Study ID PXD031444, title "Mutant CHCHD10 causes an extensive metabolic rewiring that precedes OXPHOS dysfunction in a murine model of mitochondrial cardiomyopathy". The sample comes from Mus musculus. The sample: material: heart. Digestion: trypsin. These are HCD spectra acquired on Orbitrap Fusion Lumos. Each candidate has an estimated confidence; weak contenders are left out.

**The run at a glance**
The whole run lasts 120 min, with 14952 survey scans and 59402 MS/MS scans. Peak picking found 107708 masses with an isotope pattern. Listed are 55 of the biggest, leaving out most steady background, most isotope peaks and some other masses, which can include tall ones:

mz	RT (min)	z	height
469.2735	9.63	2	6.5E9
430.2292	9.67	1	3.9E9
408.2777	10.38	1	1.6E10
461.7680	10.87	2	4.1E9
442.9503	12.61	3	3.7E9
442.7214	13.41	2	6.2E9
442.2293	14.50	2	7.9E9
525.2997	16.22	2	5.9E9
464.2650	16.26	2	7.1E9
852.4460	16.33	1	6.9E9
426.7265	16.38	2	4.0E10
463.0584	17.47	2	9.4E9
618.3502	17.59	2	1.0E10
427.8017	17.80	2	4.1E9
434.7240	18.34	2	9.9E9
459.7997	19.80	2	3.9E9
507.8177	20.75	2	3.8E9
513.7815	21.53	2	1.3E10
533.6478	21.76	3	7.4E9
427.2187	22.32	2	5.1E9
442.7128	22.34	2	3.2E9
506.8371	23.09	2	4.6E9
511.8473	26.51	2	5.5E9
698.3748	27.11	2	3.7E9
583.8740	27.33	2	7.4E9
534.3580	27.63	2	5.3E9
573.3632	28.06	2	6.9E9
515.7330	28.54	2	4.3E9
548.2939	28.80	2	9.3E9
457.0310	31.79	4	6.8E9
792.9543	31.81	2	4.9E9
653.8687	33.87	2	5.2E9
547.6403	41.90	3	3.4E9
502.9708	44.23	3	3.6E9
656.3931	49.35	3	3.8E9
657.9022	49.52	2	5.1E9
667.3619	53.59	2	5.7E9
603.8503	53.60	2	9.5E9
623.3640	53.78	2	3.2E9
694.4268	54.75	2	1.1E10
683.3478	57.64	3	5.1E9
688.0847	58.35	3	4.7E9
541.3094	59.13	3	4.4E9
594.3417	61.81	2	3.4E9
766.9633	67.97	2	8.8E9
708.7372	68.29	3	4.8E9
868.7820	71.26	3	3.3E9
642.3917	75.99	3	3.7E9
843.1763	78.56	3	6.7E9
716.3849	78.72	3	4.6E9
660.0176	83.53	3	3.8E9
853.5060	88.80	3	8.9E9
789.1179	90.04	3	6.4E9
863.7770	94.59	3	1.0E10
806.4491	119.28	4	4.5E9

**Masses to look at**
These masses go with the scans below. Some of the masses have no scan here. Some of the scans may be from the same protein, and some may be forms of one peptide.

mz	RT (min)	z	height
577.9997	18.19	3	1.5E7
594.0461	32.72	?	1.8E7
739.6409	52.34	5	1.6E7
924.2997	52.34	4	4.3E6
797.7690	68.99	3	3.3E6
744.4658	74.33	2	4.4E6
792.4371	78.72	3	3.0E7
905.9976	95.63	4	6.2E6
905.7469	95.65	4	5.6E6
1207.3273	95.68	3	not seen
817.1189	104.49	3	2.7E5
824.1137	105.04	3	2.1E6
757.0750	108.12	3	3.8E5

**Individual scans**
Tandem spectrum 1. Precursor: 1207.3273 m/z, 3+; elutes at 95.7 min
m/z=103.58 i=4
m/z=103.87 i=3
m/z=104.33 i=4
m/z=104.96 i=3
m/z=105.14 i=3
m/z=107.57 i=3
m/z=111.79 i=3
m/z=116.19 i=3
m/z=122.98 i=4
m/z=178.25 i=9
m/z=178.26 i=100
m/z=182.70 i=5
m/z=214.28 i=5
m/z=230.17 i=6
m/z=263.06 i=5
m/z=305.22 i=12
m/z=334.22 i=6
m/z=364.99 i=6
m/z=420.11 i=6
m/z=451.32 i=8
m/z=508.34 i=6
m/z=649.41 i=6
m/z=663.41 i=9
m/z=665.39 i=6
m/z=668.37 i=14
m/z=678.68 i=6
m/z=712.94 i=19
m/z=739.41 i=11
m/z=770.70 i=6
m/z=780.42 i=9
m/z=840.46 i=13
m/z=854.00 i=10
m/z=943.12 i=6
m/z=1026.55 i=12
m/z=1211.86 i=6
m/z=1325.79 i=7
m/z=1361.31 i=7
Peptide matches:
* (+304.21)-FNVDLK(+304.21)VPNAMSVNDEVLSVTAC(+57.02)GK(+304.21) [very likely, 90%]
Fragment annotation: 305.22 [intact tag], 451.32 [y1], 508.34 [y2], 663.41 [b6²⁺], 665.39 [b3], 668.37 [y3], 712.94 [b7²⁺], 739.41 [y4], 780.42 [b4], 840.46 [y5], 854.00 [b10²⁺], 1026.55 [y7], 1325.79 [b6]

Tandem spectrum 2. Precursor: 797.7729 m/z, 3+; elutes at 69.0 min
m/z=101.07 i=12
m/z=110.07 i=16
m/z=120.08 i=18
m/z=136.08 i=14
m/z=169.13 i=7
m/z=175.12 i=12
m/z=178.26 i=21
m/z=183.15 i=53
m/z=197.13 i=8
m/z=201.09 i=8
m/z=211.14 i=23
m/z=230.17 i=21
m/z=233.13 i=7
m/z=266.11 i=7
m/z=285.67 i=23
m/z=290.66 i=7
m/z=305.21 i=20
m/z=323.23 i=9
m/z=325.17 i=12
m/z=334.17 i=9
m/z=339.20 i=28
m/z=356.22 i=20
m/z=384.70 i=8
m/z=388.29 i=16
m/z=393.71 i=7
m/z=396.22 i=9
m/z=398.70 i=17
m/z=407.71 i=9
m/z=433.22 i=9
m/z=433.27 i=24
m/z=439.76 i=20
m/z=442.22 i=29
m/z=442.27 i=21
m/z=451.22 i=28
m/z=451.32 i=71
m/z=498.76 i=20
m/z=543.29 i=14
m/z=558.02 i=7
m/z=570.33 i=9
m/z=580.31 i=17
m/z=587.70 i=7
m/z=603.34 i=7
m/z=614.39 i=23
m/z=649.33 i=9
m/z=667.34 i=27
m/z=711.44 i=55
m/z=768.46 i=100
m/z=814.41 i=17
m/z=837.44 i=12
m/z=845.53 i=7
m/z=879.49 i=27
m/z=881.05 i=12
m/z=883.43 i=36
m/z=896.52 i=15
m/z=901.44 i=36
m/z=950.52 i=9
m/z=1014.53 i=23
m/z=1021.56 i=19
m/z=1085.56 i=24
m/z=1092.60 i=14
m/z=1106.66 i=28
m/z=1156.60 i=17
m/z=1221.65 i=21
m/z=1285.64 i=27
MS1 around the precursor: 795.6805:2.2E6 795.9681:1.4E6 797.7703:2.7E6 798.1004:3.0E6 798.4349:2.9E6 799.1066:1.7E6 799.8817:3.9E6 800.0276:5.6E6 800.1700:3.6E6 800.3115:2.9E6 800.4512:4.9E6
Peptide matches:
* (+304.21)-QM(+15.99)SFSLAAEPIQGPYK(+304.21) [very likely, 90%]
Fragment annotation: 101.07 [immonium Q], 120.08 [immonium F], 136.08 [immonium Y], 183.15 [PI-CO internal], 201.09 [AE internal], 211.14 [PI internal], 305.21 [intact tag], 339.20 [PIQ internal], 356.22 [y3²⁺], 396.22 [PIQG internal], 433.27 [b1], 451.32 [y1], 580.31 [b2], 603.34 [b3-CH4SO], 614.39 [y2], 649.33 [b3-H2O], 667.34 [b3], 711.44 [y3], 768.46 [y4], 814.41 [b4], 837.44 [b5-CH4SO], 879.49 [y5-NH3], 883.43 [b5-H2O], 896.52 [y5], 901.44 [b5], 950.52 [b6-CH4SO], 1014.53 [b6], 1021.56 [b7-CH4SO], 1085.56 [b7], 1092.60 [b8-CH4SO], 1106.66 [y7], 1156.60 [b8], 1221.65 [b9-CH4SO], 1285.64 [b9]

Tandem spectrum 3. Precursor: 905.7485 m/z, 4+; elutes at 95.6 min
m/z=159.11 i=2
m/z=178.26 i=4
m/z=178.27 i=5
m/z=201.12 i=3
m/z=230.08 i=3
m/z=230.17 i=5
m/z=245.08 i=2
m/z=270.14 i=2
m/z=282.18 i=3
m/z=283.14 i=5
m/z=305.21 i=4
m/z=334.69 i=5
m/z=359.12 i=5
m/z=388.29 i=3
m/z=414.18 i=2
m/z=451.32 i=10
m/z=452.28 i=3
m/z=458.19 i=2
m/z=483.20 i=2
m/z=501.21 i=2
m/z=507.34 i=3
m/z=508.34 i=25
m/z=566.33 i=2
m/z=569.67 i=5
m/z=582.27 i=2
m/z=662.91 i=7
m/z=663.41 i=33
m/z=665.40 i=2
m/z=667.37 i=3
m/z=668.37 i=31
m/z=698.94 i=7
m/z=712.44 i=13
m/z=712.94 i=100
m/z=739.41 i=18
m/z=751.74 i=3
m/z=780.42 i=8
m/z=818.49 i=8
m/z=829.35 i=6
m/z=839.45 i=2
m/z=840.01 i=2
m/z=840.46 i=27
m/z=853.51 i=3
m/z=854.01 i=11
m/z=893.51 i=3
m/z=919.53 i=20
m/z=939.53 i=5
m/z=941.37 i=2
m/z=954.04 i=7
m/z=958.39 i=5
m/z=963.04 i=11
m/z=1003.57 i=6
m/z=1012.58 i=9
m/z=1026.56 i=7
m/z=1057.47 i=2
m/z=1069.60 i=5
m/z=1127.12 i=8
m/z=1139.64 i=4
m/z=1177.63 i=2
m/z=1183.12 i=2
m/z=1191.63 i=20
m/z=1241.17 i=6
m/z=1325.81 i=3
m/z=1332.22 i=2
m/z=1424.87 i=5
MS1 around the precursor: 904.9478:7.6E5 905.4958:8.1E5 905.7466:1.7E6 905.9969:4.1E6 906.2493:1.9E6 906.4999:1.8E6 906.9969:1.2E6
The same neutral mass as scan 1, in a different charge state and at about the same time. Shared peaks include scan 1's b7²⁺, b10²⁺, y1, y2, y3, y4, y5 and y7.
Peptide matches:
* (+304.21)-FNVDLK(+304.21)VPNAMSVNDEVLSVTAC(+57.02)GK(+304.21) [near certain, 99%]
Fragment annotation: 201.12 [LS internal], 230.08 [ND internal], 245.08 [DE internal], 283.14 [PNA internal], 305.21 [intact tag], 334.69 [y3²⁺], 359.12 [NDE internal], 414.18 [PNAM internal], 451.32 [y1], 452.28 [b1], 458.19 [VNDE internal], 501.21 [PNAMS internal], 508.34 [y2], 566.33 [b2], 663.41 [b6²⁺], 665.40 [b3], 668.37 [y3], 712.94 [b7²⁺], 739.41 [y4], 780.42 [b4], 818.49 [b9²⁺], 839.45 [y13-H2O²⁺], 840.46 [y5], 854.01 [b10²⁺], 893.51 [b5], 919.53 [b11²⁺], 939.53 [y6], 954.04 [b12-H2O²⁺], 963.04 [b12²⁺], 1003.57 [b13-H2O²⁺], 1012.58 [b13²⁺], 1026.56 [y7], 1069.60 [b14²⁺], 1127.12 [b15²⁺], 1139.64 [y8], 1183.12 [b16-NH3²⁺], 1191.63 [b16²⁺], 1241.17 [b17²⁺], 1325.81 [b6], 1332.22 [b19-H2O²⁺], 1424.87 [b7]

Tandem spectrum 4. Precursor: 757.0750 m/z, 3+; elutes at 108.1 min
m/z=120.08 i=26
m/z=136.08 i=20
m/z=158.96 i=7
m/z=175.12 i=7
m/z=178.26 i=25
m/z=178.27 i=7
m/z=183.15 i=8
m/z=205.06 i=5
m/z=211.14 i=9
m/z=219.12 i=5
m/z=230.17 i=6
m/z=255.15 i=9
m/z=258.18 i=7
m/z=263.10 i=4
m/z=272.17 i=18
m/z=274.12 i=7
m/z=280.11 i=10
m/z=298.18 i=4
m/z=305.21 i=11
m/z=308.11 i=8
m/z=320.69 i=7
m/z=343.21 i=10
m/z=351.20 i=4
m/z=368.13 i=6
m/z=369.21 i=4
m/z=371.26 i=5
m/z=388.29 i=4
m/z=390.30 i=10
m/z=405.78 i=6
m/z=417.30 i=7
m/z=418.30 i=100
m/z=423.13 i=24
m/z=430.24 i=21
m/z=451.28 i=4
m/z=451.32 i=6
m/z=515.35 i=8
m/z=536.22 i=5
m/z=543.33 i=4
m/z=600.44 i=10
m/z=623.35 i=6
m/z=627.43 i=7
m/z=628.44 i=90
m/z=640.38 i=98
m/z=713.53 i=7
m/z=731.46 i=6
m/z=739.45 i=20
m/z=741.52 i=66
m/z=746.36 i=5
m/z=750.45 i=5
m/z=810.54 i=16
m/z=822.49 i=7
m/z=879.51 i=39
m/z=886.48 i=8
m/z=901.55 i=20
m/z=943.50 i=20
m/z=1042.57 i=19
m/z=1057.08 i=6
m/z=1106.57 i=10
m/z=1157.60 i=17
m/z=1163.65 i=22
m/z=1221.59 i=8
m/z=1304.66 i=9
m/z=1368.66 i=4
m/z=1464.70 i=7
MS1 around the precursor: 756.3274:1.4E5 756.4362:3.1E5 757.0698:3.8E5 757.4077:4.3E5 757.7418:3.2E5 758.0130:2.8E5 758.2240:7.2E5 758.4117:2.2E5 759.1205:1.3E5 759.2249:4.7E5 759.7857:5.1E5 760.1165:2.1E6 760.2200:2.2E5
Peptide matches:
* (+304.21)-LPIIC(+57.02)FDYGM(+15.99)VPISAPR [near certain, 99%]
Fragment annotation: 120.08 [immonium F], 136.08 [immonium Y], 175.12 [y1], 183.15 [PI-CO internal], 205.06 [GM(+15.99) internal], 211.14 [PI internal], 255.15 [y2-NH3], 263.10 [FD internal], 272.17 [y2], 274.12 [IC(+57.02) internal], 280.11 [C(+57.02)F-CO internal], 298.18 [PIS internal], 305.21 [intact tag], 308.11 [C(+57.02)F internal], 320.69 [y6²⁺], 343.21 [y3], 368.13 [YGM(+15.99) internal], 369.21 [PISA internal], 390.30 [a1], 418.30 [b1], 423.13 [C(+57.02)FD internal], 430.24 [y4], 515.35 [b2], 536.22 [IC(+57.02)FD internal], 543.33 [y5], 600.44 [a3], 623.35 [y6-NH3], 628.44 [b3], 640.38 [y6], 713.53 [a4], 739.45 [y7], 741.52 [b4], 746.36 [PIIC(+57.02)FD internal], 822.49 [y8-CH4SO], 879.51 [y9-CH4SO], 886.48 [y8], 901.55 [b5], 943.50 [y9], 1042.57 [y10-CH4SO], 1106.57 [y10], 1157.60 [y11-CH4SO], 1163.65 [b7], 1221.59 [y11], 1304.66 [y12-CH4SO], 1368.66 [y12], 1464.70 [y13-CH4SO]

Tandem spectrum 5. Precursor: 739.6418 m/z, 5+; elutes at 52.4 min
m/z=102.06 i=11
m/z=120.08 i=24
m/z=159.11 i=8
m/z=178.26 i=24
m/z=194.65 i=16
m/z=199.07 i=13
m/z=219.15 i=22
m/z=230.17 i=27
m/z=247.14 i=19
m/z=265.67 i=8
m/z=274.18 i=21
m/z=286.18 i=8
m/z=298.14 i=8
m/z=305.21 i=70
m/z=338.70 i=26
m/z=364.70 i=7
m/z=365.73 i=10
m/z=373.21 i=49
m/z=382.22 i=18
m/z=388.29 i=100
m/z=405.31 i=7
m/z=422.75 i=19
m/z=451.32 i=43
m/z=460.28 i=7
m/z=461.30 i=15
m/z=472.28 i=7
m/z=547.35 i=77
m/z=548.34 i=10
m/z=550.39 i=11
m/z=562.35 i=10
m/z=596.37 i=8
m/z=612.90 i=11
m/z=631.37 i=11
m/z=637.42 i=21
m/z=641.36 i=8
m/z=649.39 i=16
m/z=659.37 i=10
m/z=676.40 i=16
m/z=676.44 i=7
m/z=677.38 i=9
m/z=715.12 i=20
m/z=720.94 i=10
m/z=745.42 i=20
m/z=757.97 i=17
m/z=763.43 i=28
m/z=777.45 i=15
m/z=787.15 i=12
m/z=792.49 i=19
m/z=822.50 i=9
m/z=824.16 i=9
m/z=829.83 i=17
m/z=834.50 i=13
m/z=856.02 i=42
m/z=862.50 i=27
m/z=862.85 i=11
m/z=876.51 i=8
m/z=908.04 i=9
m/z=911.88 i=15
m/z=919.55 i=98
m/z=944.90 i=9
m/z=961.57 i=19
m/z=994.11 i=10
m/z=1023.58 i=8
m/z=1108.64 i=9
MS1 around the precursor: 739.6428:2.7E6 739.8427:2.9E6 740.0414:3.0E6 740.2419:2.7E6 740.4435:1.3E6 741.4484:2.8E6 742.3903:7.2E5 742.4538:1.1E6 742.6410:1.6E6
Peptide matches:
* NK(+304.21)ESVVFVQTDK(+304.21)PVYK(+304.21)PGQSVK(+304.21) [near certain, 99%]
Fragment annotation: 102.06 [immonium E], 120.08 [immonium F], 219.15 [VF-CO internal], 247.14 [VF internal], 265.67 [b2-NH3²⁺], 274.18 [b2²⁺], 286.18 [SVV internal], 305.21 [intact tag], 338.70 [b3²⁺], 373.21 [b4-H2O²⁺], 382.22 [b4²⁺], 422.75 [b5-H2O²⁺], 451.32 [y1], 460.28 [y6²⁺], 472.28 [b6-H2O²⁺], 547.35 [b2], 548.34 [DK(+304.21) internal], 550.39 [y2], 562.35 [K(+304.21)E internal], 596.37 [YK(+304.21) internal], 631.37 [K(+304.21)ES-H2O internal], 637.42 [y3], 649.39 [K(+304.21)ES internal], 659.37 [b3-NH3], 676.40 [b3], 715.12 [y11³⁺], 745.42 [b4-H2O], 757.97 [y8²⁺], 763.43 [b4], 777.45 [QTDK(+304.21) internal], 787.15 [y13³⁺], 792.49 [K(+304.21)PVY internal], 822.50 [y5], 829.83 [y14³⁺], 834.50 [a5], 856.02 [y10²⁺], 862.50 [b5], 862.85 [y15³⁺], 911.88 [y16³⁺], 919.55 [y6], 944.90 [y17³⁺], 961.57 [b6], 1108.64 [b7]

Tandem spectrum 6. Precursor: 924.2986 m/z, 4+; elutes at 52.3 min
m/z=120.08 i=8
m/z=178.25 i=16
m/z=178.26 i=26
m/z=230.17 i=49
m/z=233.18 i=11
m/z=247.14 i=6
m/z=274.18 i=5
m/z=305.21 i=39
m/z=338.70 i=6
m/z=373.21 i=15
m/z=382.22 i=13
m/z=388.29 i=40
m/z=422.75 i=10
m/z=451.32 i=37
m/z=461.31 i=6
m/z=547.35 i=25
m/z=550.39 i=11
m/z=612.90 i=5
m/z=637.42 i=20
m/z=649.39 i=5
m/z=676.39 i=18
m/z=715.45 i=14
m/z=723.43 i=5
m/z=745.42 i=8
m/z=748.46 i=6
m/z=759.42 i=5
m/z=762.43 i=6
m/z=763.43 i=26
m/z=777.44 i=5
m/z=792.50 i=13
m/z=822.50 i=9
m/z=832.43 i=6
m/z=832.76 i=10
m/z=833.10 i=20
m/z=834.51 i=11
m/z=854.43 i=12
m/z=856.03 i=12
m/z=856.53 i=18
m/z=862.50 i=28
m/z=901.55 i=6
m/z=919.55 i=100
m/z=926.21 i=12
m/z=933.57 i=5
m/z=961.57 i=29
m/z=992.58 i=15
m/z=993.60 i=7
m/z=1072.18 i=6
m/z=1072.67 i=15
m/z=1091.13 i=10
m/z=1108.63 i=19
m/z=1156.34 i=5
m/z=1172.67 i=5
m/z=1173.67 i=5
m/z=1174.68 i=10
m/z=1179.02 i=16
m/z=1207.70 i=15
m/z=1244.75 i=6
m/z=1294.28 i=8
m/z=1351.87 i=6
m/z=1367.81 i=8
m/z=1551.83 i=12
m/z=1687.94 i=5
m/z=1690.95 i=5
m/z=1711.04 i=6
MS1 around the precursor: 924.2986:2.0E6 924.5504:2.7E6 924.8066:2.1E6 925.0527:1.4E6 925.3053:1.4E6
Same neutral mass as scan 5, at another charge and at about the same time. The peaks in common include that scan's b6, b7, y1, y2, y3, y5, y6 and y10²⁺.
Peptide matches:
* NK(+304.21)ESVVFVQTDK(+304.21)PVYK(+304.21)PGQSVK(+304.21) [near certain, 99%]
Fragment annotation: 120.08 [immonium F], 247.14 [VF internal], 274.18 [b2²⁺], 305.21 [intact tag], 338.70 [b3²⁺], 373.21 [b4-H2O²⁺], 382.22 [b4²⁺], 422.75 [b5-H2O²⁺], 451.32 [y1], 547.35 [b2], 550.39 [y2], 637.42 [y3], 649.39 [K(+304.21)ES internal], 676.39 [b3], 745.42 [b4-H2O], 748.46 [y4-NH3], 763.43 [b4], 777.44 [QTDK(+304.21) internal], 792.50 [K(+304.21)PVY internal], 822.50 [y5], 856.03 [y10²⁺], 856.53 [y10²⁺ isotope], 862.50 [b5], 901.55 [y6-H2O], 919.55 [y6], 933.57 [a6], 961.57 [b6], 992.58 [b12²⁺], 1072.18 [y11²⁺], 1108.63 [b7], 1207.70 [b8], 1351.87 [y7], 1551.83 [b11], 1711.04 [y10]

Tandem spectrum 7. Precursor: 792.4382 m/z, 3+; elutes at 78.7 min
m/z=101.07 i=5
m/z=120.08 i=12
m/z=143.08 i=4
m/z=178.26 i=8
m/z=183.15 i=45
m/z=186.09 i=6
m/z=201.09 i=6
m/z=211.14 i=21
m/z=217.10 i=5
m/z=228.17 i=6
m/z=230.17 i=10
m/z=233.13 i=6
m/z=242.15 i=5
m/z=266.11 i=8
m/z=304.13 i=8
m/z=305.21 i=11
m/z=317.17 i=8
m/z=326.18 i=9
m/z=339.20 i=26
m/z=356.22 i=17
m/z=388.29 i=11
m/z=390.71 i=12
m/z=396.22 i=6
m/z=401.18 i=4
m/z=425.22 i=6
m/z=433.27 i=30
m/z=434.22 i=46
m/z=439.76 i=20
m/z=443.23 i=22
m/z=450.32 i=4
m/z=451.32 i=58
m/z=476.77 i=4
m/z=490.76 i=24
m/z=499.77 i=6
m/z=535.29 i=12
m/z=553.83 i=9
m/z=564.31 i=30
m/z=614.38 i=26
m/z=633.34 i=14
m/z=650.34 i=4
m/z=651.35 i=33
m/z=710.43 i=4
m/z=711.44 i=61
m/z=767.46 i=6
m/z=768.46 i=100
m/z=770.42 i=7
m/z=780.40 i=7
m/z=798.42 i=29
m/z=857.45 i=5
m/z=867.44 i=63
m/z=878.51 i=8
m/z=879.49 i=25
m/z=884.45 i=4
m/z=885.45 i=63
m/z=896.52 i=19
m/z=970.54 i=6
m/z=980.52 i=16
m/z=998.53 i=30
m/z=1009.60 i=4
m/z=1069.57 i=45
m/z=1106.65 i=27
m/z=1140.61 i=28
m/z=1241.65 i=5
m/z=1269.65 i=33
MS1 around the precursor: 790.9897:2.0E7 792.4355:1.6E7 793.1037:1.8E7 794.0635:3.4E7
Compared with scan 2, this peptide measures about 16.00 Da lighter. Recurring here: scan 2's b1, y1, y2, y3, y3²⁺, y4, y5 and y7. Moved by the same mass: scan 2's b2 to 564.31, b3 to 651.35, b4 to 798.42, b5 to 885.45, b6 to 998.53.
Peptide matches:
* (+304.21)-QMSFSLAAEPIQGPYK(+304.21) [near certain, 99%]
Fragment annotation: 101.07 [immonium Q], 120.08 [immonium F], 143.08 [AA internal], 183.15 [PI-CO internal], 186.09 [QG internal], 201.09 [AE internal], 211.14 [PI internal], 242.15 [IQ internal], 305.21 [intact tag], 339.20 [PIQ internal], 356.22 [y3²⁺], 396.22 [PIQG internal], 433.27 [b1], 451.32 [y1], 553.83 [y7²⁺], 564.31 [b2], 614.38 [y2], 633.34 [b3-H2O], 651.35 [b3], 711.44 [y3], 768.46 [y4], 770.42 [a4], 780.40 [b4-H2O], 798.42 [b4], 857.45 [a5], 867.44 [b5-H2O], 879.49 [y5-NH3], 885.45 [b5], 896.52 [y5], 970.54 [a6], 980.52 [b6-H2O], 998.53 [b6], 1009.60 [y6], 1069.57 [b7], 1106.65 [y7], 1140.61 [b8], 1241.65 [a9], 1269.65 [b9]

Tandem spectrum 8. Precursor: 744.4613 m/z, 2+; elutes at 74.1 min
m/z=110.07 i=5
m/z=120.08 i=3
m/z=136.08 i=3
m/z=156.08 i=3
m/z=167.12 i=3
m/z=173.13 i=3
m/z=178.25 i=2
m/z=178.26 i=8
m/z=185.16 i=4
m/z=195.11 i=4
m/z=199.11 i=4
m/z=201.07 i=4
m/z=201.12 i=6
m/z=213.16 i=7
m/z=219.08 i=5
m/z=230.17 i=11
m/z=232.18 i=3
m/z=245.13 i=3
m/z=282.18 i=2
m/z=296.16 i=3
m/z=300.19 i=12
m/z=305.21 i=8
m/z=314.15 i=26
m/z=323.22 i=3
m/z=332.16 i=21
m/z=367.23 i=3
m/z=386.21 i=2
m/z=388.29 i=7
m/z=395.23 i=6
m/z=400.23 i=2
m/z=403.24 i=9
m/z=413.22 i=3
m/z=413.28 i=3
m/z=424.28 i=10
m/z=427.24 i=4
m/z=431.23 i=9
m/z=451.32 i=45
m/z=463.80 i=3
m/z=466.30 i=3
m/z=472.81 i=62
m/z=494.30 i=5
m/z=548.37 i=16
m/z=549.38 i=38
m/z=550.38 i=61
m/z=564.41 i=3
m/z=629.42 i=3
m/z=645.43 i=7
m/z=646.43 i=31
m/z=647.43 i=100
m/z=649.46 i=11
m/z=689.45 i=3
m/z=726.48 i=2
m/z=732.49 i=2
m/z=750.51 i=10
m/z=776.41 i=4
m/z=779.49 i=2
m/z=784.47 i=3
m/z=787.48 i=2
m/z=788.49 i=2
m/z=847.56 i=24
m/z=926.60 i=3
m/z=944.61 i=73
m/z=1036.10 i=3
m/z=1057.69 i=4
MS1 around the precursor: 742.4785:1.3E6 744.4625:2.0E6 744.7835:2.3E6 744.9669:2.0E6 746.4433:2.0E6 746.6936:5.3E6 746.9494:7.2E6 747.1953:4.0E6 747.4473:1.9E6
Peptide matches:
* MSLVLPPTVVK(+304.21) [near certain, 99%]
Fragment annotation: 167.12 [PP-CO internal], 173.13 [SL-CO internal], 185.16 [LV-CO internal], 195.11 [PP internal], 199.11 [PT internal], 201.07 [b2-H2O], 201.12 [SL internal], 213.16 [LV internal], 219.08 [b2], 282.18 [SLV-H2O internal], 296.16 [PPT internal], 300.19 [SLV internal], 305.21 [intact tag], 314.15 [b3-H2O], 332.16 [b3], 395.23 [PPTV internal], 403.24 [a4], 413.22 [b4-H2O], 413.28 [SLVL internal], 424.28 [y5²⁺], 431.23 [b4], 451.32 [y1], 463.80 [y6-H2O²⁺], 472.81 [y6²⁺], 494.30 [PPTVV internal], 649.46 [y3], 732.49 [y4-H2O], 750.51 [y4], 847.56 [y5], 926.60 [y6-H2O], 944.61 [y6], 1057.69 [y7]

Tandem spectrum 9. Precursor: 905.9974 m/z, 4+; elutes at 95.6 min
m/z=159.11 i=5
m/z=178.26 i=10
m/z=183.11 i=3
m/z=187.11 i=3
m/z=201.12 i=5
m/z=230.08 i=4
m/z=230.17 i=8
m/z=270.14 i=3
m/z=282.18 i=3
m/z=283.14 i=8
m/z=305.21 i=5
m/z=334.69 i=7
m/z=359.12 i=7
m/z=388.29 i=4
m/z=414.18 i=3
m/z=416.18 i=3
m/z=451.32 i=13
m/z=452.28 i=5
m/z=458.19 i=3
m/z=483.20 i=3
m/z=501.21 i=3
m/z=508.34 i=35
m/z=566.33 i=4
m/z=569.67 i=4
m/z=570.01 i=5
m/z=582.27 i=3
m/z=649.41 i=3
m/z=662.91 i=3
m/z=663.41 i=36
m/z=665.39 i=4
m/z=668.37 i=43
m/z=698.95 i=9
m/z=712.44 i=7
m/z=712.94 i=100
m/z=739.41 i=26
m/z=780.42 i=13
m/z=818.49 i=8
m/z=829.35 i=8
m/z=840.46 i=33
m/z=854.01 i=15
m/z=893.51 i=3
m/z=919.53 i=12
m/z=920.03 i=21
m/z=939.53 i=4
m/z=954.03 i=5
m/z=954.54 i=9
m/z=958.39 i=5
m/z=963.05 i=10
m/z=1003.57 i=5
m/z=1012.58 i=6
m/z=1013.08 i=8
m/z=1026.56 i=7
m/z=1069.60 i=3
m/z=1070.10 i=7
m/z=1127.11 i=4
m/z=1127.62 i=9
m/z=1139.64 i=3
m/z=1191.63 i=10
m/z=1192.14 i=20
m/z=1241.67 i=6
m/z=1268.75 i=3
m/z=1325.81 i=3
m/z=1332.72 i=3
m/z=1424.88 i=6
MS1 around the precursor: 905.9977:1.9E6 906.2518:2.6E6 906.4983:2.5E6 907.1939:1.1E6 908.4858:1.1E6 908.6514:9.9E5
Peptide matches:
* (+304.21)-FNVDLK(+304.21)VPNAMSVNDEVLSVTAC(+57.02)GK(+304.21) as its M+1 isotope [very likely, 95%]
Fragment annotation: 159.11 [SV-CO internal], 183.11 [LS-H2O internal], 187.11 [SV internal], 201.12 [LS internal], 230.08 [ND internal], 283.14 [PNA internal], 305.21 [intact tag], 334.69 [y3²⁺], 359.12 [NDE internal], 414.18 [PNAM internal], 416.18 [SVND internal], 451.32 [y1], 452.28 [b1], 458.19 [VNDE internal], 501.21 [PNAMS internal], 508.34 [y2], 566.33 [b2], 663.41 [b6²⁺], 665.39 [b3], 668.37 [y3], 712.94 [b7²⁺], 739.41 [y4], 780.42 [b4], 818.49 [b9²⁺], 840.46 [y5], 854.01 [b10²⁺], 893.51 [b5], 919.53 [b11²⁺], 920.03 [b11²⁺ isotope], 939.53 [y6], 954.03 [b12-H2O²⁺], 954.54 [b12-NH3²⁺], 963.05 [b12²⁺], 1003.57 [b13-H2O²⁺], 1012.58 [b13²⁺], 1013.08 [b13²⁺ isotope], 1026.56 [y7], 1069.60 [b14²⁺], 1070.10 [b14²⁺ isotope], 1127.11 [b15²⁺], 1127.62 [b15²⁺ isotope], 1139.64 [y8], 1191.63 [b16²⁺], 1192.14 [b16²⁺ isotope], 1325.81 [b6], 1332.72 [b19-NH3²⁺], 1424.88 [b7]

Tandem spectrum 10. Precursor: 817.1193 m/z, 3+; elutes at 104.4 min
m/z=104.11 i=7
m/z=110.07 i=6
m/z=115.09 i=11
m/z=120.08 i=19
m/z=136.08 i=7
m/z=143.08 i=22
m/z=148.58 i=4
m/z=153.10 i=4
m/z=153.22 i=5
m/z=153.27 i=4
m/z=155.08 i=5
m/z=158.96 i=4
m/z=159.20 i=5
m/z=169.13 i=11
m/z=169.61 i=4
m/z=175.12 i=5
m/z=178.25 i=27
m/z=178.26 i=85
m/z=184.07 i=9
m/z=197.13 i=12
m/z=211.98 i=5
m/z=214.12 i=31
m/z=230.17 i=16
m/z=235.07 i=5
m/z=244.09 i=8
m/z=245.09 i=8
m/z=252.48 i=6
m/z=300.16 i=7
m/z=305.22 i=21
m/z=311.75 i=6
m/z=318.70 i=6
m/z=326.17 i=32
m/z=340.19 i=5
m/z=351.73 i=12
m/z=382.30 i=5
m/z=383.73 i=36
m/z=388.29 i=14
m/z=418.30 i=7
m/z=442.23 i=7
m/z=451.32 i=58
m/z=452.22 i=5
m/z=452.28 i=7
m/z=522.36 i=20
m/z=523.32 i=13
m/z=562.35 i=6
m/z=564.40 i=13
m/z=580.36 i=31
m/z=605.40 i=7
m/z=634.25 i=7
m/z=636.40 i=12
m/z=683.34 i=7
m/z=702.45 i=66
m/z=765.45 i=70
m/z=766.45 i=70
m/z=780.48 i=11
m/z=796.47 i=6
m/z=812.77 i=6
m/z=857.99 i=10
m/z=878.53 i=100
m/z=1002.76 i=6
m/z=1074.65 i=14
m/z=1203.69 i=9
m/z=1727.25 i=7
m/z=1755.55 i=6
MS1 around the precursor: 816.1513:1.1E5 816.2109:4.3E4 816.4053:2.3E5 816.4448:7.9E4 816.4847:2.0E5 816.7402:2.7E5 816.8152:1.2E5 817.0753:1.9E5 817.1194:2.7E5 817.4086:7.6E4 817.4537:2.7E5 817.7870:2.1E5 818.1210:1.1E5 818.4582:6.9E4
Peptide matches:
* (+304.21)-FALEIPVEFSM(+15.99)VPM(+15.99)AK(+304.21) [near certain, 99%]
Fragment annotation: 120.08 [immonium F], 169.13 [PV-CO internal], 197.13 [PV internal], 235.07 [SM(+15.99) internal], 245.09 [PM(+15.99) internal], 305.22 [intact tag], 326.17 [PVE internal], 351.73 [y4-CH4SO²⁺], 383.73 [y4²⁺], 451.32 [y1], 452.28 [b1], 522.36 [y2], 523.32 [b2], 605.40 [y3-CH4SO], 636.40 [b3], 702.45 [y4-CH4SO], 765.45 [b4], 766.45 [y4], 878.53 [b5], 1074.65 [b7], 1203.69 [b8]

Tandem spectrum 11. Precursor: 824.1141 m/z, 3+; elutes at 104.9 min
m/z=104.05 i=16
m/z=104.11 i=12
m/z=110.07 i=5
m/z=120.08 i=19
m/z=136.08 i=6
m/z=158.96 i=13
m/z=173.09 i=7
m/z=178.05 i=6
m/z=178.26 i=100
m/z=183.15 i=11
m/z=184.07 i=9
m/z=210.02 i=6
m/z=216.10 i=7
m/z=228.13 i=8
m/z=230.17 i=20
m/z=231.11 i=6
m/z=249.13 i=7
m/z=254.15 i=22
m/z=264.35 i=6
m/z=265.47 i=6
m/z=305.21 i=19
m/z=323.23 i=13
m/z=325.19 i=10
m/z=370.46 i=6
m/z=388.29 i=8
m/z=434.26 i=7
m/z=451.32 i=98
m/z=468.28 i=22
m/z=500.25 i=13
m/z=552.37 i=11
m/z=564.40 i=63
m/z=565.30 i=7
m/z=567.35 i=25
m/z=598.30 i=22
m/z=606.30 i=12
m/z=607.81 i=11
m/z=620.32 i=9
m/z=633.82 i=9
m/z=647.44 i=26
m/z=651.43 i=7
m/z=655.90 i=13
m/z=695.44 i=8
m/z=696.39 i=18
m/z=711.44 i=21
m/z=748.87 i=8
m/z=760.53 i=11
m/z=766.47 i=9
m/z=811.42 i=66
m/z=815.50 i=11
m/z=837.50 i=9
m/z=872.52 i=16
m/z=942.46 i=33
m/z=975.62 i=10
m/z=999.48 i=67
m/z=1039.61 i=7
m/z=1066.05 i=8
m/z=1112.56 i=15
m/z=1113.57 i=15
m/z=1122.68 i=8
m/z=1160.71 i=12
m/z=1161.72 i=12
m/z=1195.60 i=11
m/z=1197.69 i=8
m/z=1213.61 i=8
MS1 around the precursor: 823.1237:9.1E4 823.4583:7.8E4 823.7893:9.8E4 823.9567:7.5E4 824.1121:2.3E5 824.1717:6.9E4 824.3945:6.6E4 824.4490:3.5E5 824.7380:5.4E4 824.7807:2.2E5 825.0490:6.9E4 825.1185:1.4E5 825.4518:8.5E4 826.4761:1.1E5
Peptide matches:
* (+304.21)-YVEDMGLTAFTNLM(+15.99)IK(+304.21) [near certain, 99%]
Fragment annotation: 104.05 [immonium M], 120.08 [immonium F], 136.08 [immonium Y], 173.09 [TA internal], 216.10 [TN internal], 228.13 [NL internal], 231.11 [FT-H2O internal], 249.13 [FT internal], 305.21 [intact tag], 451.32 [y1], 468.28 [b1], 564.40 [y2], 567.35 [b2], 647.44 [y3-CH4SO], 696.39 [b3], 711.44 [y3], 760.53 [y4-CH4SO], 811.42 [b4], 942.46 [b5], 975.62 [y6-CH4SO], 999.48 [b6], 1039.61 [y6], 1112.56 [b7], 1113.57 [b7 isotope], 1122.68 [y7-CH4SO], 1195.60 [b8-H2O], 1213.61 [b8]

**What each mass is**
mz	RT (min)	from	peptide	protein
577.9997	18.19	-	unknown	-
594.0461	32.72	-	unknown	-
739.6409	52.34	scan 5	NK(+304.21)ESVVFVQTDK(+304.21)PVYK(+304.21)PGQSVK(+304.21)	Mug1 (or a close relative)
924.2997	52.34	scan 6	NK(+304.21)ESVVFVQTDK(+304.21)PVYK(+304.21)PGQSVK(+304.21)	Mug1 (or a close relative)
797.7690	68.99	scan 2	(+304.21)-QM(+15.99)SFSLAAEPIQGPYK(+304.21)	Mug1 (or a close relative)
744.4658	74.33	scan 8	MSLVLPPTVVK(+304.21)	Mug1 (or a close relative)
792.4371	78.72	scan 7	(+304.21)-QMSFSLAAEPIQGPYK(+304.21)	Mug1 (or a close relative)
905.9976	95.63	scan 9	(+304.21)-FNVDLK(+304.21)VPNAMSVNDEVLSVTAC(+57.02)GK(+304.21) as its M+1 isotope	Mug1
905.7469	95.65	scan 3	(+304.21)-FNVDLK(+304.21)VPNAMSVNDEVLSVTAC(+57.02)GK(+304.21)	Mug1
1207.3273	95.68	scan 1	(+304.21)-FNVDLK(+304.21)VPNAMSVNDEVLSVTAC(+57.02)GK(+304.21)	Mug1
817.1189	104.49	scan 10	(+304.21)-FALEIPVEFSM(+15.99)VPM(+15.99)AK(+304.21)	Mug1
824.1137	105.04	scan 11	(+304.21)-YVEDMGLTAFTNLM(+15.99)IK(+304.21)	Mug1
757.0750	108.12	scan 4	(+304.21)-LPIIC(+57.02)FDYGM(+15.99)VPISAPR	Mug1

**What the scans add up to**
- Scans 1, 2, 3, 4, 5, 6, 7, 8, 9, 10 and 11: 7 peptides of Murinoglobulin-1 (Mug1, P28665). These scans cover residues 124-145, 189-204, 229-253, 516-531, 660-692 and 933-943 of its 1476 residues. 3 of the peptides could also come from a close relative.